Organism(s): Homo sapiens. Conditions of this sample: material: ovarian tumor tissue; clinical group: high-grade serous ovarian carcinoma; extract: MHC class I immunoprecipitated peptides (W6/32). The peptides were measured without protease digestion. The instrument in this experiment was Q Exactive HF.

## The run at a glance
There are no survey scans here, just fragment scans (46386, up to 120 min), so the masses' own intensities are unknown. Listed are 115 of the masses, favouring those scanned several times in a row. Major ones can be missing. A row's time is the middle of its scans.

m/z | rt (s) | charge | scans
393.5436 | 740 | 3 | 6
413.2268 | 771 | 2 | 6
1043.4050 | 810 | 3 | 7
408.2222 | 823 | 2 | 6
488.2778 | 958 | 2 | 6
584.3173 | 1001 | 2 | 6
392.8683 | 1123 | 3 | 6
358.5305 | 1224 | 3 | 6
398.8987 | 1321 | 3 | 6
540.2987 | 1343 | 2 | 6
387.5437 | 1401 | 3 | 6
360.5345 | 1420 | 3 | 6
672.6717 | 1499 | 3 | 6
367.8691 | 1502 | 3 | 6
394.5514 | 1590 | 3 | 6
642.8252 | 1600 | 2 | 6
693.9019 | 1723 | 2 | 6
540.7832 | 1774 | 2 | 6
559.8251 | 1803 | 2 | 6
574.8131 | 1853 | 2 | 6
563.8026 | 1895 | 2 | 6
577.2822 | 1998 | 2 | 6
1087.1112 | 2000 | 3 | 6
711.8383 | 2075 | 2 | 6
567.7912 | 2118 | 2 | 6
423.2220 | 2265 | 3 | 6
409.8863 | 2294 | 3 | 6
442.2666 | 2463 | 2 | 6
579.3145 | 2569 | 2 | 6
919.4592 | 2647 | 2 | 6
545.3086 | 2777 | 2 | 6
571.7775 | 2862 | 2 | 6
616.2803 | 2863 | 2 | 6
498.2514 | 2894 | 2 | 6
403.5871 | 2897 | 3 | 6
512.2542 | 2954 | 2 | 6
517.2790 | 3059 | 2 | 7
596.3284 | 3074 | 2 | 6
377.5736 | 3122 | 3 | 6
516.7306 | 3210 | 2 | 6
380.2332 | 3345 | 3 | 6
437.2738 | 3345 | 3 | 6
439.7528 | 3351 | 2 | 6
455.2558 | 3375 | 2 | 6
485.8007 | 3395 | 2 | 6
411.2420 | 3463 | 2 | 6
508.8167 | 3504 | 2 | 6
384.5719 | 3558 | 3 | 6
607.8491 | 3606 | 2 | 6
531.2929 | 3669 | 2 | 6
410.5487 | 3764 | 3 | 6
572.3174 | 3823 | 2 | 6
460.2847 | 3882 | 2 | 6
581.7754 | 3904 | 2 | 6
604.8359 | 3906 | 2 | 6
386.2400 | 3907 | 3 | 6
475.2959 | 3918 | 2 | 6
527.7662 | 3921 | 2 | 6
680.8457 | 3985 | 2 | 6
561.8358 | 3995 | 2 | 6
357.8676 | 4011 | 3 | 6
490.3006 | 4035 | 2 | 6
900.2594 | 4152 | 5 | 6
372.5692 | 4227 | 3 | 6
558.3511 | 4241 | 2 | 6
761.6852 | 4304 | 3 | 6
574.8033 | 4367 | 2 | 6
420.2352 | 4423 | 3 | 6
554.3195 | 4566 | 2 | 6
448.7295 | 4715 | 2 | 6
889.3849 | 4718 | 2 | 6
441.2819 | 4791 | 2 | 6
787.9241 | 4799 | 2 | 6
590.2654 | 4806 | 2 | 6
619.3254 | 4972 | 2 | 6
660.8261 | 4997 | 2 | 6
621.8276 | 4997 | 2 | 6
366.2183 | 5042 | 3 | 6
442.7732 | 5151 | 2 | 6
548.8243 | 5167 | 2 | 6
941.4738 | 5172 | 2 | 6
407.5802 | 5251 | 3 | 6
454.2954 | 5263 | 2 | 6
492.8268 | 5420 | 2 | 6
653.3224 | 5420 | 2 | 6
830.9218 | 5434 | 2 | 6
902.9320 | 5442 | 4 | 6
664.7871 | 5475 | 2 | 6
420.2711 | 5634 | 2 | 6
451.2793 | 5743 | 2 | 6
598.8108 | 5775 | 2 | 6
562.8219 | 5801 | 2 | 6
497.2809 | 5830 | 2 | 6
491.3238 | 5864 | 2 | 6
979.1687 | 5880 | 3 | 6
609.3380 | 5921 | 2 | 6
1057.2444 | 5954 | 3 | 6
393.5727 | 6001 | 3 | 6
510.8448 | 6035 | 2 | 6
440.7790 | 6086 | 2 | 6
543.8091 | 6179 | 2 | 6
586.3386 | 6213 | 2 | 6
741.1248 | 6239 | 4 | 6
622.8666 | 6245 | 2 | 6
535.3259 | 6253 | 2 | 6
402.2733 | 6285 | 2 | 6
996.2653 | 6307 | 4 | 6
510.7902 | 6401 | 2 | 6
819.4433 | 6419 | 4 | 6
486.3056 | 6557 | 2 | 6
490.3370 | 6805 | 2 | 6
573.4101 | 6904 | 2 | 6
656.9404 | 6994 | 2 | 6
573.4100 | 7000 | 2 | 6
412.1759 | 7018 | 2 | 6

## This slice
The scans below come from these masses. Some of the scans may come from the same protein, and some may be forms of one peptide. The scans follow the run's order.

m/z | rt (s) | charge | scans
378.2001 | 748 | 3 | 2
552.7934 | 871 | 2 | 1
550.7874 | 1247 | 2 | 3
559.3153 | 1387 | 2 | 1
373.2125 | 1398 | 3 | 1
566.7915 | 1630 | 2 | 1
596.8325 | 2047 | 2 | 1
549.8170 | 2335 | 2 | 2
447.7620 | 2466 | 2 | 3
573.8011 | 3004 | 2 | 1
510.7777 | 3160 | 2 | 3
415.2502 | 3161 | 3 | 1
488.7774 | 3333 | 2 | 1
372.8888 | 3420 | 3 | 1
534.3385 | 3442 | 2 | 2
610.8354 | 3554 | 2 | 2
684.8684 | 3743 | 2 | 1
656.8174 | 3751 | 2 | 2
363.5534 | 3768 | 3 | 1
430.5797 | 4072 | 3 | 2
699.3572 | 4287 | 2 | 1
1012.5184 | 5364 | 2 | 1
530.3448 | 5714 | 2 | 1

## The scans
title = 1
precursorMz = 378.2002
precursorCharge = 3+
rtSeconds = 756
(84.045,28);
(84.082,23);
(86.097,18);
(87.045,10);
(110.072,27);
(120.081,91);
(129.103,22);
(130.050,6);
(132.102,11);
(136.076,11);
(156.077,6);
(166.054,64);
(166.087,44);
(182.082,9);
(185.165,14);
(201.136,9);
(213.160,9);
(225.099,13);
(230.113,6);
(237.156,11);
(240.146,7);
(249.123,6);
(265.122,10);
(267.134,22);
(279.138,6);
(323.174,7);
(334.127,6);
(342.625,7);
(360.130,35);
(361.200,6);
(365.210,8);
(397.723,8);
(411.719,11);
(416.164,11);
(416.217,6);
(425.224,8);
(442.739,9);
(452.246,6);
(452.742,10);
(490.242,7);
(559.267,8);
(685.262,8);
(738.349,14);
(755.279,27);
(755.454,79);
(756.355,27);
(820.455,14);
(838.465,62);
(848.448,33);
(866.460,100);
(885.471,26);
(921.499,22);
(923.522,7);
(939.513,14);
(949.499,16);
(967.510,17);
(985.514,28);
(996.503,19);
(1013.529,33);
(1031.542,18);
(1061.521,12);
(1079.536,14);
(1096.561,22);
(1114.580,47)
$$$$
Likeliest peptide: TQRQKSHTF
Confidence: 99%
Other possibilities: none close
From: Nuclear receptor coactivator 3 (NCOA3, Q9Y6Q9)
Fragment assignments:
ion	m/z
b7	866.460
F immonium	120.081
a7	838.465
y1	166.087
b7-H2O	848.448
y8-H2O	1013.529
Q-NH3 immonium	84.045
H immonium	110.072
y7-H2O	885.471
K-NH3 immonium	84.082
y2	267.134
y8	1031.542
b8	967.510
b8-H2O	949.499
a8	939.513
b7-NH3 2+	425.224
b6 2+	365.210
y7 2+	452.246
y2-H2O	249.123
b2	230.113

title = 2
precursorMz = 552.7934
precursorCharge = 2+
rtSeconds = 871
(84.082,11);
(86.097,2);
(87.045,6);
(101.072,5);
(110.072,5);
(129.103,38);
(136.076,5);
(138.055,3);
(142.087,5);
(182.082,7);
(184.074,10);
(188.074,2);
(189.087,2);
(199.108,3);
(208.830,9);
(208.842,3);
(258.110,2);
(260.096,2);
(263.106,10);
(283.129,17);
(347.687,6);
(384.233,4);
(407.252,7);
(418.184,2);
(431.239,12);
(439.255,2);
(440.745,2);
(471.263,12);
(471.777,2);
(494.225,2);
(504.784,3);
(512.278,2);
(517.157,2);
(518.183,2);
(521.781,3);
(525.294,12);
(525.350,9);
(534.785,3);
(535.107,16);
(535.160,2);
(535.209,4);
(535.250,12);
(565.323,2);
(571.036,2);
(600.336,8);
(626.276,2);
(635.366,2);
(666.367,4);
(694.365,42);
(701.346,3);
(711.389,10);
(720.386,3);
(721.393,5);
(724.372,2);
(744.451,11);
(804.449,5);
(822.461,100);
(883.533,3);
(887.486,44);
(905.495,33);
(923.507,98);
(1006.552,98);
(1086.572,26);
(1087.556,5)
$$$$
Likeliest peptide: RIHTGEKTY
Confidence: 99%
Other possibilities: none close
From: Zinc finger protein 600 (ZNF600, Q6ZNG1) (or a close relative)
Fragment assignments:
ion	m/z
b7	822.461
b8	923.507
b6	694.365
b8-H2O	905.495
y2	283.129
K-NH3 immonium	84.082
y1	182.082
b3	407.252
b6 2+	347.687
H immonium	110.072
Y immonium	136.076
b7-H2O	804.449
a6	666.367
b5	565.323
L/I immonium	86.097

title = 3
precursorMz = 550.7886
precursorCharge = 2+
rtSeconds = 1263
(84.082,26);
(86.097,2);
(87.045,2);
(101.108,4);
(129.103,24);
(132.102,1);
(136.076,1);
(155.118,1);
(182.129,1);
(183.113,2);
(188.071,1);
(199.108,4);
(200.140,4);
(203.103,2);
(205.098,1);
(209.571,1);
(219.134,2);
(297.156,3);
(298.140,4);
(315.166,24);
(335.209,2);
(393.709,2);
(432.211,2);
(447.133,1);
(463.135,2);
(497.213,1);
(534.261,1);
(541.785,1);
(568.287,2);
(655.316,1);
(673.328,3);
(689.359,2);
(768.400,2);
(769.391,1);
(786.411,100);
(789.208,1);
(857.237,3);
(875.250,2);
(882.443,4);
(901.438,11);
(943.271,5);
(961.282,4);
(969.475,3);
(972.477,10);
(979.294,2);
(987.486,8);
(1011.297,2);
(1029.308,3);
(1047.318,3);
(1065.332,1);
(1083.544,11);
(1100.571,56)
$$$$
Likeliest peptide: KADPGRQESL
Confidence: 99%
Other possibilities: none close
From: Pre-rRNA-processing protein TSR1 homolog (TSR1, Q2NL82)
Fragment assignments:
ion	m/z
y7	786.411
precursor	1100.571
K-NH3 immonium	84.082
b3	315.166
y8	901.438
y9	972.477
b3-NH3	298.140
a1	101.108
b2	200.140
b8	882.443
b9	969.475
b3-H2O	297.156
L/I immonium	86.097
y6	689.359
y7-H2O	768.400
y7 2+	393.709
internal PGRQE	568.287
b2-NH3	183.113
y2	219.134
internal PGRQES	655.316
y7-NH3	769.391
precursor-H2O 2+	541.785
b2-H2O	182.129
y1	132.102

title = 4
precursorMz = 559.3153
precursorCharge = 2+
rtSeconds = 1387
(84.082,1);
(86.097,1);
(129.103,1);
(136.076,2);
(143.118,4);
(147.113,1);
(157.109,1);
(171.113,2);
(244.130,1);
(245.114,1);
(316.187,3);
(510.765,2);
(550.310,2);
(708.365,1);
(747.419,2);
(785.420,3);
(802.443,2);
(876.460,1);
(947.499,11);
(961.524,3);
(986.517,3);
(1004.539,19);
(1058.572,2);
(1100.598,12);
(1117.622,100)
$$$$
Likeliest peptide: RPRPHSAPSL
Confidence: 90%
Other possibilities: none close
From: Migration and invasion-inhibitory protein (MIIP, Q5JXC2)
Fragment assignments:
ion	m/z
precursor	1117.622
b7-NH3	785.420
y3	316.187
y9	961.524
b9	986.517
precursor-H2O 2+	550.310
b7	802.443
L/I immonium	86.097
y7	708.365

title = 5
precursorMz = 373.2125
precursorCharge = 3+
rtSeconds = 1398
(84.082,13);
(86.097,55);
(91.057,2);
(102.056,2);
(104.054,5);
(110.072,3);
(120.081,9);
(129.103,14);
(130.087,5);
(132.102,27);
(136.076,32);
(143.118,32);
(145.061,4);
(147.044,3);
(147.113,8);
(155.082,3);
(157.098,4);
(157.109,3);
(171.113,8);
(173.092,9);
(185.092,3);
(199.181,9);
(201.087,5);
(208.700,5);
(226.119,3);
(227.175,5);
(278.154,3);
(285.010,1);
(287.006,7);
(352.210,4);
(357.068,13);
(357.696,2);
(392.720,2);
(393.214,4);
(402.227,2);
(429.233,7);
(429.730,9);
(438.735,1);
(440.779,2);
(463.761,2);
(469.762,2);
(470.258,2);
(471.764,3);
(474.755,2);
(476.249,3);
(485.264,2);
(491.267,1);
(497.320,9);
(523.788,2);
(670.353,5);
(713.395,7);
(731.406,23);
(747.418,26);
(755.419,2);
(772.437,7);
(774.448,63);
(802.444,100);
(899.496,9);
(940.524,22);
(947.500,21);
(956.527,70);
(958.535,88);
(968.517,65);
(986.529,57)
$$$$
Likeliest peptide: RPRPHSAPSL
Confidence: 90%
Other possibilities: none close
From: Migration and invasion-inhibitory protein (MIIP, Q5JXC2)
Fragment assignments:
ion	m/z
b7	802.444
a9	958.535
b9-H2O	968.517
a7	774.448
b9	986.529
L/I immonium	86.097
y1	132.102
b6	731.406
b8	899.496
b6-H2O	713.395
b7-NH3 2+	393.214
H immonium	110.072
b6-NH3 2+	357.696
b7-H2O 2+	392.720

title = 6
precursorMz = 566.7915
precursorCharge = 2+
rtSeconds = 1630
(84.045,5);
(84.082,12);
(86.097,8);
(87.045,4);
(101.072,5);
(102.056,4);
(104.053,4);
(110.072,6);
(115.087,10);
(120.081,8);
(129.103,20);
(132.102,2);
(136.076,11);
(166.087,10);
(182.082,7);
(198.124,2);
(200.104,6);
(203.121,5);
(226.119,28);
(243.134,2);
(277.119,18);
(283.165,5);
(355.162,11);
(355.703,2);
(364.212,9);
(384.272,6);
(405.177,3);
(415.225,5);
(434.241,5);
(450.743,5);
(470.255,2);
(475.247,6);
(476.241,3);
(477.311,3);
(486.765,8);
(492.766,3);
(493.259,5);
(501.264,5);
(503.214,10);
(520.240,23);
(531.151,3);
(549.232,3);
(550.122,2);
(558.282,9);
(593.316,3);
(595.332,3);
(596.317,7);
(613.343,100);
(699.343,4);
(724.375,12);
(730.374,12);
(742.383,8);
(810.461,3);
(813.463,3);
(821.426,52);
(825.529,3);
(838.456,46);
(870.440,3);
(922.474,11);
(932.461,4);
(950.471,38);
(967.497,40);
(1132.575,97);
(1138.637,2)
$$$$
Likeliest peptide: RVKNDPQEF
Confidence: 99%
Other possibilities: none close
From: Zinc finger protein 438 (ZNF438, Q7Z4V0)
Fragment assignments:
ion	m/z
b5	613.343
precursor	1132.575
b7-NH3	821.426
b7	838.456
b8	967.497
b8-NH3	950.471
internal PQ	226.119
y4	520.240
y2-H2O	277.119
K-NH3 immonium	84.082
internal PQE	355.162
y1	166.087
y4-NH3	503.214
precursor-NH3 2+	558.282
F immonium	120.081
b5-NH3	596.317
b3	384.272
b8-H2O 2+	475.247
E-H2O immonium	84.045
Q immonium	101.072
E immonium	102.056
a7	810.461
b5-H2O	595.332
y3-H2O	405.177
b6 2+	355.703
internal PQ-CO	198.124

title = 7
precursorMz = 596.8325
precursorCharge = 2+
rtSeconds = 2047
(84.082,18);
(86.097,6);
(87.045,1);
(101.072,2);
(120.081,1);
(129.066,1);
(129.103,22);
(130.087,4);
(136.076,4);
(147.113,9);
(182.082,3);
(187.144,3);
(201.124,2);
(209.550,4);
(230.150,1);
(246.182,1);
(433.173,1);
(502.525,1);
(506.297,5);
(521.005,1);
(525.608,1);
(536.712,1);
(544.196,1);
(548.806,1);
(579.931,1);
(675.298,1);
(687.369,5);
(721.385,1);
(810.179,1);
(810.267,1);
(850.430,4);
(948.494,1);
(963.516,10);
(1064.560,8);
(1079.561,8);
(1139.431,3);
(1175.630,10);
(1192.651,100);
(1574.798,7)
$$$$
Likeliest peptide: KTLETNPYVK
Confidence: 99%
Other possibilities: none close
From: Mitochondrial inner membrane protease ATP23 homolog (ATP23, Q9Y6H3)
Fragment assignments:
ion	m/z
y1-H2O	129.103
K-NH3 immonium	84.082
y8	963.516
y1	147.113
y9	1064.560
L/I immonium	86.097
b6	687.369
y4	506.297
Y immonium	136.076
y7	850.430
y1-NH3	130.087
b2	230.150
y6	721.385
y2	246.182

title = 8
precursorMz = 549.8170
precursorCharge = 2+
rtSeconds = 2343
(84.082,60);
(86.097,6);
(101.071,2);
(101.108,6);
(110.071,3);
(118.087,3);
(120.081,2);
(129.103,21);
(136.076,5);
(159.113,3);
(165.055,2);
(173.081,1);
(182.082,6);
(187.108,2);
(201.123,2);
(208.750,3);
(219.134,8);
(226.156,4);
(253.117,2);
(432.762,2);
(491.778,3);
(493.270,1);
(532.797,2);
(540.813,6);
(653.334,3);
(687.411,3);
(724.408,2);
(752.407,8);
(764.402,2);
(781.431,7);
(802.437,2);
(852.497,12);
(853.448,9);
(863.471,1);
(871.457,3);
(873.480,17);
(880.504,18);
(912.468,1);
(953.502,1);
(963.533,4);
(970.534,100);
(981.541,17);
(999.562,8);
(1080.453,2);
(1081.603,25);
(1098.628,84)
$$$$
Likeliest peptide: KPADRVNVTV
Confidence: 99%
Other possibilities: none close
From: D-dopachrome decarboxylase (DDT, P30046) (or a close relative)
Fragment assignments:
ion	m/z
y9	970.534
precursor	1098.628
K-NH3 immonium	84.082
b8	880.504
y8	873.480
b9	981.541
y2	219.134
b7	781.431
precursor-H2O 2+	540.813
a1	101.108
b9-H2O	963.533
b2	226.156
internal PADRVN	653.334
y1	118.087
y6	687.411
y7	802.437
y2-H2O	201.123
b7-NH3	764.402
y9-NH3	953.502
b8-NH3	863.471

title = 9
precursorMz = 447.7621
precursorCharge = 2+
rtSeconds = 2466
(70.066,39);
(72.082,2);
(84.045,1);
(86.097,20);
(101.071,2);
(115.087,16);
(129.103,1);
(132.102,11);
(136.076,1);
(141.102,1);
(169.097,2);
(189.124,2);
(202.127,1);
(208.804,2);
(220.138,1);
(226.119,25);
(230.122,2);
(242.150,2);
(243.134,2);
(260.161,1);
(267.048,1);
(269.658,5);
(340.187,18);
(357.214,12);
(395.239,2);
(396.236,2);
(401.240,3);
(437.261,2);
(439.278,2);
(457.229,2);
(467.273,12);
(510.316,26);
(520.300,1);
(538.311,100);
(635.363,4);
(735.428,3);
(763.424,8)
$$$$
Likeliest peptide: PANRVPAGL
Confidence: 95%
Other possibilities: none close
From: D-dopachrome decarboxylase (DDT, P30046) (or a close relative)
Fragment assignments:
ion	m/z
b5	538.311
P immonium	70.066
a5	510.316
internal PAG	226.119
L/I immonium	86.097
internal NRVP	467.273
y4	357.214
y1	132.102
b8	763.424
b5 2+	269.658
b6	635.363
a8	735.428
V immonium	72.082
y3-H2O	242.150
b2	169.097
y2	189.124
y3	260.161
b5-H2O	520.300
a2	141.102

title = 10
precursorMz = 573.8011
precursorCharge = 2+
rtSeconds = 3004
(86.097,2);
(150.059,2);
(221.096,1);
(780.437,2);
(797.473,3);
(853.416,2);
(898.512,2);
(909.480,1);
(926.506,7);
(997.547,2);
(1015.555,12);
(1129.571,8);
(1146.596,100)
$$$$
Likeliest peptide: RIRELEEAM
Confidence: 70%
Other possibilities: RLERELEAM - 20%
From: Lamin-B2 (LMNB2, Q03252), if the peptide is right
Fragment assignments (best match):
ion	m/z
precursor	1146.596
b7	926.506
b6	797.473
L/I immonium	86.097
b6-NH3	780.437
b8	997.547
y1	150.059
a7	898.512
b7-NH3	909.480
y2	221.096

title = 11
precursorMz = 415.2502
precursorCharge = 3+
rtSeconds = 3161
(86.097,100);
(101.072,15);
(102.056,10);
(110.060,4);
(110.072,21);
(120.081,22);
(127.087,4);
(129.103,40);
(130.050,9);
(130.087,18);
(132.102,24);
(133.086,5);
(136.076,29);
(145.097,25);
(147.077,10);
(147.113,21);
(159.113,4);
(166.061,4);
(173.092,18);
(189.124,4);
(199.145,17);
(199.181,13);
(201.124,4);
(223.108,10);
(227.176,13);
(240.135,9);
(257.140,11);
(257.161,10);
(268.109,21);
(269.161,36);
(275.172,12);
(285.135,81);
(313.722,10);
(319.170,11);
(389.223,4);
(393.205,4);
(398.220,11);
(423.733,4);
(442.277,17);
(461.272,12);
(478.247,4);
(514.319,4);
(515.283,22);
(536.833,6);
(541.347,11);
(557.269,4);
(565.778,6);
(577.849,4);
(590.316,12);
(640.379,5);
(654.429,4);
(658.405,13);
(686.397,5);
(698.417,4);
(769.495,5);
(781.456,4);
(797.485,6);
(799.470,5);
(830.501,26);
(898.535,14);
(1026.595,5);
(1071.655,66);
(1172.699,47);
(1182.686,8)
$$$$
Likeliest peptide: ATIRVLESVQK
Confidence: 99%
Other possibilities: none close
From: Paired amphipathic helix protein Sin3b (SIN3B, O75182)
Fragment assignments:
ion	m/z
L/I immonium	86.097
y9	1071.655
y10	1172.699
y1-H2O	129.103
a2	145.097
y1	147.113
y1-NH3	130.087
b2	173.092
b4	442.277
Q immonium	101.072
y4	461.272
y2	275.172
y5	590.316
b5	541.347
E immonium	102.056
y2-H2O	257.161
y10-H2O 2+	577.849
b6	654.429

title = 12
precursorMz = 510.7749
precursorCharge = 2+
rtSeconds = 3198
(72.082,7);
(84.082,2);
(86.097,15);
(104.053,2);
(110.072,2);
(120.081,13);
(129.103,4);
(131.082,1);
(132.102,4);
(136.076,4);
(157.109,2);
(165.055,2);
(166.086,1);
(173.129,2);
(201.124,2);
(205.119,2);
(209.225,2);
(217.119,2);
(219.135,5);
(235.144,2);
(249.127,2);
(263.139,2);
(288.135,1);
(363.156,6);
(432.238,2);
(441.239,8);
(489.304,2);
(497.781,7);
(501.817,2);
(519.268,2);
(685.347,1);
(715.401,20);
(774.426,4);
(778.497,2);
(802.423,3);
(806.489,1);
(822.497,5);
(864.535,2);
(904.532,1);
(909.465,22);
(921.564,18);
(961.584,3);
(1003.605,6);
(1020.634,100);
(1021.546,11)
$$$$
Likeliest peptide: unidentified

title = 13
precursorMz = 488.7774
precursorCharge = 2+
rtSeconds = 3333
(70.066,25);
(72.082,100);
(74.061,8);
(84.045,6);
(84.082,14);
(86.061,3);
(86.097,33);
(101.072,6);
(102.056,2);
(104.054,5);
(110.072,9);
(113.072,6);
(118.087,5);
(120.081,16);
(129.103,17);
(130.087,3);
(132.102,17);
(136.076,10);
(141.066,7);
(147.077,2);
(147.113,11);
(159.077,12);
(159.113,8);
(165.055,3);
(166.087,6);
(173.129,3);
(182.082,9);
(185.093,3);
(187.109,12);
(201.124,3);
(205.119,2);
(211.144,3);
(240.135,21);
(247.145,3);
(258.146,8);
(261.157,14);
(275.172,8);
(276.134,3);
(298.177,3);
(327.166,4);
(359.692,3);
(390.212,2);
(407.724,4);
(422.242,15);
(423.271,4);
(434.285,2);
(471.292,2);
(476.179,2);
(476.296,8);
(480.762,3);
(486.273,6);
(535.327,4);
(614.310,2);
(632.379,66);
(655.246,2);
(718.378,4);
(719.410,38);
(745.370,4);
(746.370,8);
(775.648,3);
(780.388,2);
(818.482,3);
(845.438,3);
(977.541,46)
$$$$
Likeliest peptide: GTVSPLFQK
Confidence: 99%
Other possibilities: none close
From: Methionine--tRNA ligase, cytoplasmic (MARS1, P56192)
Fragment assignments:
ion	m/z
V immonium	72.082
y5	632.379
y6	719.410
L/I immonium	86.097
P immonium	70.066
b3-H2O	240.135
y1-H2O	129.103
F immonium	120.081
y3	422.242
K-NH3 immonium	84.082
internal VS	187.109
b2	159.077
y1	147.113
b3	258.146
T immonium	74.061
internal VS-CO	159.113
y2	275.172
b2-H2O	141.066
internal PLFQ	486.273
Q-NH3 immonium	84.045
Q immonium	101.072
b4-H2O	327.166
y4	535.327
y7	818.482
internal TV	201.124
internal SPL	298.177
internal SP	185.093
internal TV-CO	173.129
y1-NH3	130.087
internal PL	211.144
internal FQ	276.134

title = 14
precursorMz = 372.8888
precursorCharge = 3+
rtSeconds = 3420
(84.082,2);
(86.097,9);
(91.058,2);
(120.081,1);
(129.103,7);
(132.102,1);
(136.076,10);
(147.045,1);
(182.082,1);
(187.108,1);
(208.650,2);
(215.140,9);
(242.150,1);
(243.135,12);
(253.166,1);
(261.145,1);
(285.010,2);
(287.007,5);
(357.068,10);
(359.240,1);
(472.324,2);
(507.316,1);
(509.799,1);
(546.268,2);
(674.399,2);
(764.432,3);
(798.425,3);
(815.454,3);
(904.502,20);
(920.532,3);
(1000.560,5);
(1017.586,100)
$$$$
Likeliest peptide: VPREYIRAL
Confidence: 99%
Other possibilities: none close
From: DDB1- and CUL4-associated factor 13 (DCAF13, Q9NV06)
Fragment assignments:
ion	m/z
y8	1017.586
Y immonium	136.076
L/I immonium	86.097
y8-NH3	1000.560
y7	920.532
internal PREYIR	815.454
y6	764.432
y4	472.324
internal PREY	546.268
y1	132.102
y3	359.240

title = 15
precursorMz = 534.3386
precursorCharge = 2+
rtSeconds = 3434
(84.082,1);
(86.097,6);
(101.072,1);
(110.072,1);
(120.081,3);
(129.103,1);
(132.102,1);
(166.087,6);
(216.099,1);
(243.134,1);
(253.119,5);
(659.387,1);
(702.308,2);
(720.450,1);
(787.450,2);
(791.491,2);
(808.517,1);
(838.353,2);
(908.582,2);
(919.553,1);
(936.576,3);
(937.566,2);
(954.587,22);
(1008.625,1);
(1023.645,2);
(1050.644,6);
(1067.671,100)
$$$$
Likeliest peptide: unknown

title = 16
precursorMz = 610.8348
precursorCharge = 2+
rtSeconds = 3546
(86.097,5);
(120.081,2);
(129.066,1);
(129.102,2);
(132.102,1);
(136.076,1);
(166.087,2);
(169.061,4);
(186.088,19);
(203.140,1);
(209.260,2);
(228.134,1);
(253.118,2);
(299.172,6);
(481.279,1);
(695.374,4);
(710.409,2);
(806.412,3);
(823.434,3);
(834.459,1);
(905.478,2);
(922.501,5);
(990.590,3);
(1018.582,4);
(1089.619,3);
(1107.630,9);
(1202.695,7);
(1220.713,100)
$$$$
Likeliest peptide: GQIVQSKINSF
Confidence: 99%
Other possibilities: none close
From: Cytoskeleton-associated protein 2 (CKAP2, Q8WWK9)
Fragment assignments:
ion	m/z
b2	186.088
b3	299.172
L/I immonium	86.097
y8	922.501
b2-NH3	169.061
y6	695.374
y7	823.434
y7-NH3	806.412
F immonium	120.081
y2	253.118
y8-NH3	905.478
y1	166.087
Looks chimeric with: RPRTPPEAIAL/2 at m/z 610.86, with y1 132.102, y2 203.140, y7 710.409, b7 834.459, b9 1018.582, b10 1089.619

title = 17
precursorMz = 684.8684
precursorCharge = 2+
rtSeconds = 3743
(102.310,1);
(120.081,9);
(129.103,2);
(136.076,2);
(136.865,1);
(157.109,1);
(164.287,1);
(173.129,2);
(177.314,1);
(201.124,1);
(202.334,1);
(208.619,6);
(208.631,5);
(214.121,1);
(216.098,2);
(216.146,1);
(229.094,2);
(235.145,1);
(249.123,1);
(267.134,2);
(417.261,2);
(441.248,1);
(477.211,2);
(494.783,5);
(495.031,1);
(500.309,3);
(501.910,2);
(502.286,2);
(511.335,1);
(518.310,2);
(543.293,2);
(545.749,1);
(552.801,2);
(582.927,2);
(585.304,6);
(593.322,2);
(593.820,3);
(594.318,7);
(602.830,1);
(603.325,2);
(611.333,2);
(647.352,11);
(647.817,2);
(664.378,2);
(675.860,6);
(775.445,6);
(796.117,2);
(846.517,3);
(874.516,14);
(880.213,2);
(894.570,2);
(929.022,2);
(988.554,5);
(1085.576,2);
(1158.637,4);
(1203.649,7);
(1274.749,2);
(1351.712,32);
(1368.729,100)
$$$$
Likeliest peptide: RLFTEKVNNTF
Confidence: 99%
Other possibilities: none close
From: Cytoskeleton-associated protein 2 (CKAP2, Q8WWK9)
Fragment assignments:
ion	m/z
precursor	1368.729
b7	874.516
b5	647.352
F immonium	120.081
b10	1203.649
b6	775.445
precursor-H2O 2+	675.860
b8 2+	494.783
b8	988.554
b10-NH3 2+	593.820
a7	846.517
b9-NH3	1085.576
b9-NH3 2+	543.293
y4-H2O	477.211
b3	417.261
b10-H2O 2+	593.322
y2	267.134
b4	518.310
y2-H2O	249.123

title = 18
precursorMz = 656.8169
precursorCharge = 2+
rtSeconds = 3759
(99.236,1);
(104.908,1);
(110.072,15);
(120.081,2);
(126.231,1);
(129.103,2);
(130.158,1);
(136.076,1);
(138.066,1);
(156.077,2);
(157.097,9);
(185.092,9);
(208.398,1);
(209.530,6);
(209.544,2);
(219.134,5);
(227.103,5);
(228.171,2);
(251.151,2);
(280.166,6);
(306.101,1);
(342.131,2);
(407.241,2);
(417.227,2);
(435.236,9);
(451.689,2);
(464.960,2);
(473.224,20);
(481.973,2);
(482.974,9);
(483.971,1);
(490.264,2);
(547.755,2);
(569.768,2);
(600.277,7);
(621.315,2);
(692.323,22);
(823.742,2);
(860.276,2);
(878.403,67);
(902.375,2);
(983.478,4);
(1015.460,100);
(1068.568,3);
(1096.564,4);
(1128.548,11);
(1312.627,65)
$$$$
Likeliest peptide: SPIHWSDRDSL
Confidence: 99%
Other possibilities: none close
From: Immunoglobulin-like domain-containing receptor 1 (ILDR1, Q86SU0)
Fragment assignments:
ion	m/z
y8	1015.460
y7	878.403
precursor	1312.627
y6	692.323
H immonium	110.072
y9	1128.548
b4	435.236
b2	185.092
a2	157.097
b3-H2O	280.166
y2	219.134
y4	490.264
b5	621.315
a4	407.241
b4-H2O	417.227
internal IH	251.151
b9 2+	547.755

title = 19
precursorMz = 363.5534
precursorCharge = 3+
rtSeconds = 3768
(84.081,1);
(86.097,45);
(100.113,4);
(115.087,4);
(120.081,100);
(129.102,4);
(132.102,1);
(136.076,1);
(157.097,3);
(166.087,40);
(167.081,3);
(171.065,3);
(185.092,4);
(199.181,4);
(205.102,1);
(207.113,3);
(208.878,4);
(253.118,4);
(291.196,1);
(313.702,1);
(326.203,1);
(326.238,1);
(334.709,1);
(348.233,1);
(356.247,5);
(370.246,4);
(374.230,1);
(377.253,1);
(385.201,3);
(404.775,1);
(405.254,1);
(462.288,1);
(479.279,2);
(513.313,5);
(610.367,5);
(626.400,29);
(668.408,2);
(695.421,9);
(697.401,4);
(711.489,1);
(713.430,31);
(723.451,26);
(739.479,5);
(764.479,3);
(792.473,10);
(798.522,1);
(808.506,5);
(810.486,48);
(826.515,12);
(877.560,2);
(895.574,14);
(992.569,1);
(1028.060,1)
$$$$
Likeliest peptide: GVLSRLPSLF
Confidence: 90%
Other possibilities: none close
From: Alkylglycerol monooxygenase (AGMO, Q6ZNB7)
Fragment assignments:
ion	m/z
F immonium	120.081
b8	810.486
L/I immonium	86.097
y1	166.087
b6	626.400
b7	723.451
b8-H2O	792.473
b5	513.313
internal PS	185.092
a2	129.102
b2	157.097
internal PS-H2O	167.081
b6 2+	313.702
b9 2+	462.288

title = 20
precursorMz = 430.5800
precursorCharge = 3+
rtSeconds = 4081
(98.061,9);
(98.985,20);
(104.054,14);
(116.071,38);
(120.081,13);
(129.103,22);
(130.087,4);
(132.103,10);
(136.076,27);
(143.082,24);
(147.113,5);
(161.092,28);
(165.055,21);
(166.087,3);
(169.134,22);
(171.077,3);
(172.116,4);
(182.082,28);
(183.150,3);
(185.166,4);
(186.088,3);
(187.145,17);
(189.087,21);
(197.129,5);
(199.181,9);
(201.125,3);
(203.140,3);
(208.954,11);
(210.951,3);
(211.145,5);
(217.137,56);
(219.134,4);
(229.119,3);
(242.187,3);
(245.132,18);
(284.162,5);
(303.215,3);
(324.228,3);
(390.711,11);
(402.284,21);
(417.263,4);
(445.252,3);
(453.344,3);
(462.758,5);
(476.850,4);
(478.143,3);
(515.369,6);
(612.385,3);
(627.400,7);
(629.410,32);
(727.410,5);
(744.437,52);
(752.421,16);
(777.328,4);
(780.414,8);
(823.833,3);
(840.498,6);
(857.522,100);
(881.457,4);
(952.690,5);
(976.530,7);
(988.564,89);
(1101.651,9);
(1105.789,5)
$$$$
Likeliest peptide: STIMLDNIVRK
Confidence: 99%
Other possibilities: none close
From: Transcription intermediary factor 1-alpha (TRIM24, O15164)
Fragment assignments:
ion	m/z
y7	857.522
y8	988.564
internal IM-CO	217.137
y6	744.437
y5	629.410
a2	161.092
y1-H2O	129.103
b2	189.087
y3	402.284
internal IM	245.132
M immonium	104.054
y9	1101.651
y7-NH3	840.498
y4	515.369
b3-H2O	284.162
y6-NH3	727.410
y1	147.113
y1-NH3	130.087
y5-NH3	612.385
internal LD-CO	201.125
b2-H2O	171.077
y2	303.215
internal LD	229.119

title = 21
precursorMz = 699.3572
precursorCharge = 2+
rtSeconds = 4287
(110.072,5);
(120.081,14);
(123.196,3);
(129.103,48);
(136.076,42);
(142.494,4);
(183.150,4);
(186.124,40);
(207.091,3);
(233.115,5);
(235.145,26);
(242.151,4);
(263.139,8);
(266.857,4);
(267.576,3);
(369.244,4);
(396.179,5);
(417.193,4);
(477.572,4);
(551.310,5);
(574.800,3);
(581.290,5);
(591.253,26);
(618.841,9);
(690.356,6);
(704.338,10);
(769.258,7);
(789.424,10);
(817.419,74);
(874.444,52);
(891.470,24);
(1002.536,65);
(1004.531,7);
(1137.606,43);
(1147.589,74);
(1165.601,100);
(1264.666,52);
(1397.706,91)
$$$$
Likeliest peptide: FRDGDILGKYVD
Confidence: 98%
Other possibilities: none close
From: 10 kDa heat shock protein, mitochondrial (HSPE1, P61604)
Fragment assignments:
ion	m/z
b10	1165.601
precursor	1397.706
b7	817.419
b10-H2O	1147.589
b9	1002.536
b8	874.444
b11	1264.666
a10	1137.606
Y immonium	136.076
internal GK	186.124
b5	591.253
internal YV-CO	235.145
F immonium	120.081
a7	789.424
b6	704.338
internal YV	263.139
precursor-H2O 2+	690.356
y5	581.290
y2	233.115
y3	396.179
b10-NH3 2+	574.800

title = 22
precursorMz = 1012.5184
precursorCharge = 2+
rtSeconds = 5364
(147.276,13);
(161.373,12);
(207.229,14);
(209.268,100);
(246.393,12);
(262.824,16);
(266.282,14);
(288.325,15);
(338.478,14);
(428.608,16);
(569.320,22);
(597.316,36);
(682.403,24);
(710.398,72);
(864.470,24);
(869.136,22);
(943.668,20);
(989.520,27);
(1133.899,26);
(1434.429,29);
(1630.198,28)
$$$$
Likeliest peptide: unidentified

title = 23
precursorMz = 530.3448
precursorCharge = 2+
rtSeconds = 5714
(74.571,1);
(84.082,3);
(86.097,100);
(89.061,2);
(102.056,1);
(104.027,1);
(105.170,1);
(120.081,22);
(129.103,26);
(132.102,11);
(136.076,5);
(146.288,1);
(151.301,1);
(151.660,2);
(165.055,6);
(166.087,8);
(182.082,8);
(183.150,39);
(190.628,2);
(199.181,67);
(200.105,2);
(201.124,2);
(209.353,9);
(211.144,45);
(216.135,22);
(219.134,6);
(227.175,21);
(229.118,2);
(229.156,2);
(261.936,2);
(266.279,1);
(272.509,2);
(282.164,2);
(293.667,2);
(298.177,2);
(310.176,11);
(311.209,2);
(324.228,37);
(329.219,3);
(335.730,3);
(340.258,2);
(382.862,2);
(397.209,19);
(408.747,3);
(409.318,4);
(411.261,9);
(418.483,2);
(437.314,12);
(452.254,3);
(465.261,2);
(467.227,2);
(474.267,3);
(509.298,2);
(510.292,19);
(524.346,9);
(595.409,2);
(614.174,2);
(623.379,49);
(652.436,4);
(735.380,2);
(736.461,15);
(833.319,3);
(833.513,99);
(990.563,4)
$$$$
Likeliest peptide: ILPLIISKY
Confidence: 99%
Other possibilities: none close
From: Acetyl-coenzyme A transporter 1 (SLC33A1, O00400)
Fragment assignments:
ion	m/z
L/I immonium	86.097
y7	833.513
a2	199.181
y5	623.379
internal LP	211.144
internal LP-CO	183.150
b3	324.228
internal SK	216.135
b2	227.175
y3	397.209
y4	510.292
y6	736.461
b4	437.314
y2	310.176
internal PLIIS	524.346
y1	182.082
Y immonium	136.076
a4	409.318
internal PLIISK	652.436
y7-NH3 2+	408.747
internal ISK	329.219
K-NH3 immonium	84.082
internal ISK-H2O	311.209
internal IS	201.124
internal LII	340.258

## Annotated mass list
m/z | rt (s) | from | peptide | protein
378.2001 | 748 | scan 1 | TQRQKSHTF | NCOA3
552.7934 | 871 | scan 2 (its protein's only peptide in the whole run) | RIHTGEKTY | ZNF600 (or a close relative) (rests on one peptide)
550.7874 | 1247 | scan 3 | KADPGRQESL | TSR1
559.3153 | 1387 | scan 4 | RPRPHSAPSL | MIIP
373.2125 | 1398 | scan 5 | RPRPHSAPSL | MIIP
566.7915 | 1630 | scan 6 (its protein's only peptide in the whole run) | RVKNDPQEF | ZNF438 (rests on one peptide)
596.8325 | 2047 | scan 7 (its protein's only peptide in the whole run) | KTLETNPYVK | ATP23 (rests on one peptide)
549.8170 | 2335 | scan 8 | KPADRVNVTV | DDT (or a close relative)
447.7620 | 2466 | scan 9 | PANRVPAGL | DDT (or a close relative)
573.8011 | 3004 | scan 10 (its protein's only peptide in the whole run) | RIRELEEAM (uncertain) | LMNB2, if the peptide is right (rests on one peptide)
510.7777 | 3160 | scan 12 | unknown | -
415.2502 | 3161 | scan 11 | ATIRVLESVQK | SIN3B
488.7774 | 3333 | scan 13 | GTVSPLFQK | MARS1
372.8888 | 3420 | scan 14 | VPREYIRAL | DCAF13
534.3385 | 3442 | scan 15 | unknown | -
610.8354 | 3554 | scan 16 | GQIVQSKINSF | CKAP2
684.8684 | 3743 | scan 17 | RLFTEKVNNTF | CKAP2
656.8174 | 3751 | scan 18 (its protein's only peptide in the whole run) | SPIHWSDRDSL | ILDR1 (rests on one peptide)
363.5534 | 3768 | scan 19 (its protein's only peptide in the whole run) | GVLSRLPSLF | AGMO (rests on one peptide)
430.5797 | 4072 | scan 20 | STIMLDNIVRK | TRIM24
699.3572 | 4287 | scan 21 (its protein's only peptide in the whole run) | FRDGDILGKYVD | HSPE1 (rests on one peptide)
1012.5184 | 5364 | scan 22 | unknown | -
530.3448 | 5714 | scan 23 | ILPLIISKY | SLC33A1

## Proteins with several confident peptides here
- Scans 8 and 9: 2 peptides of D-dopachrome decarboxylase (DDT, P30046). These scans cover residues 11-19 and 33-42 of its 118 residues. Each could also come from a close relative.
- Scans 16 and 17: 2 peptides of Cytoskeleton-associated protein 2 (CKAP2, Q8WWK9). These scans cover residues 181-191 and 417-427 of its 683 residues.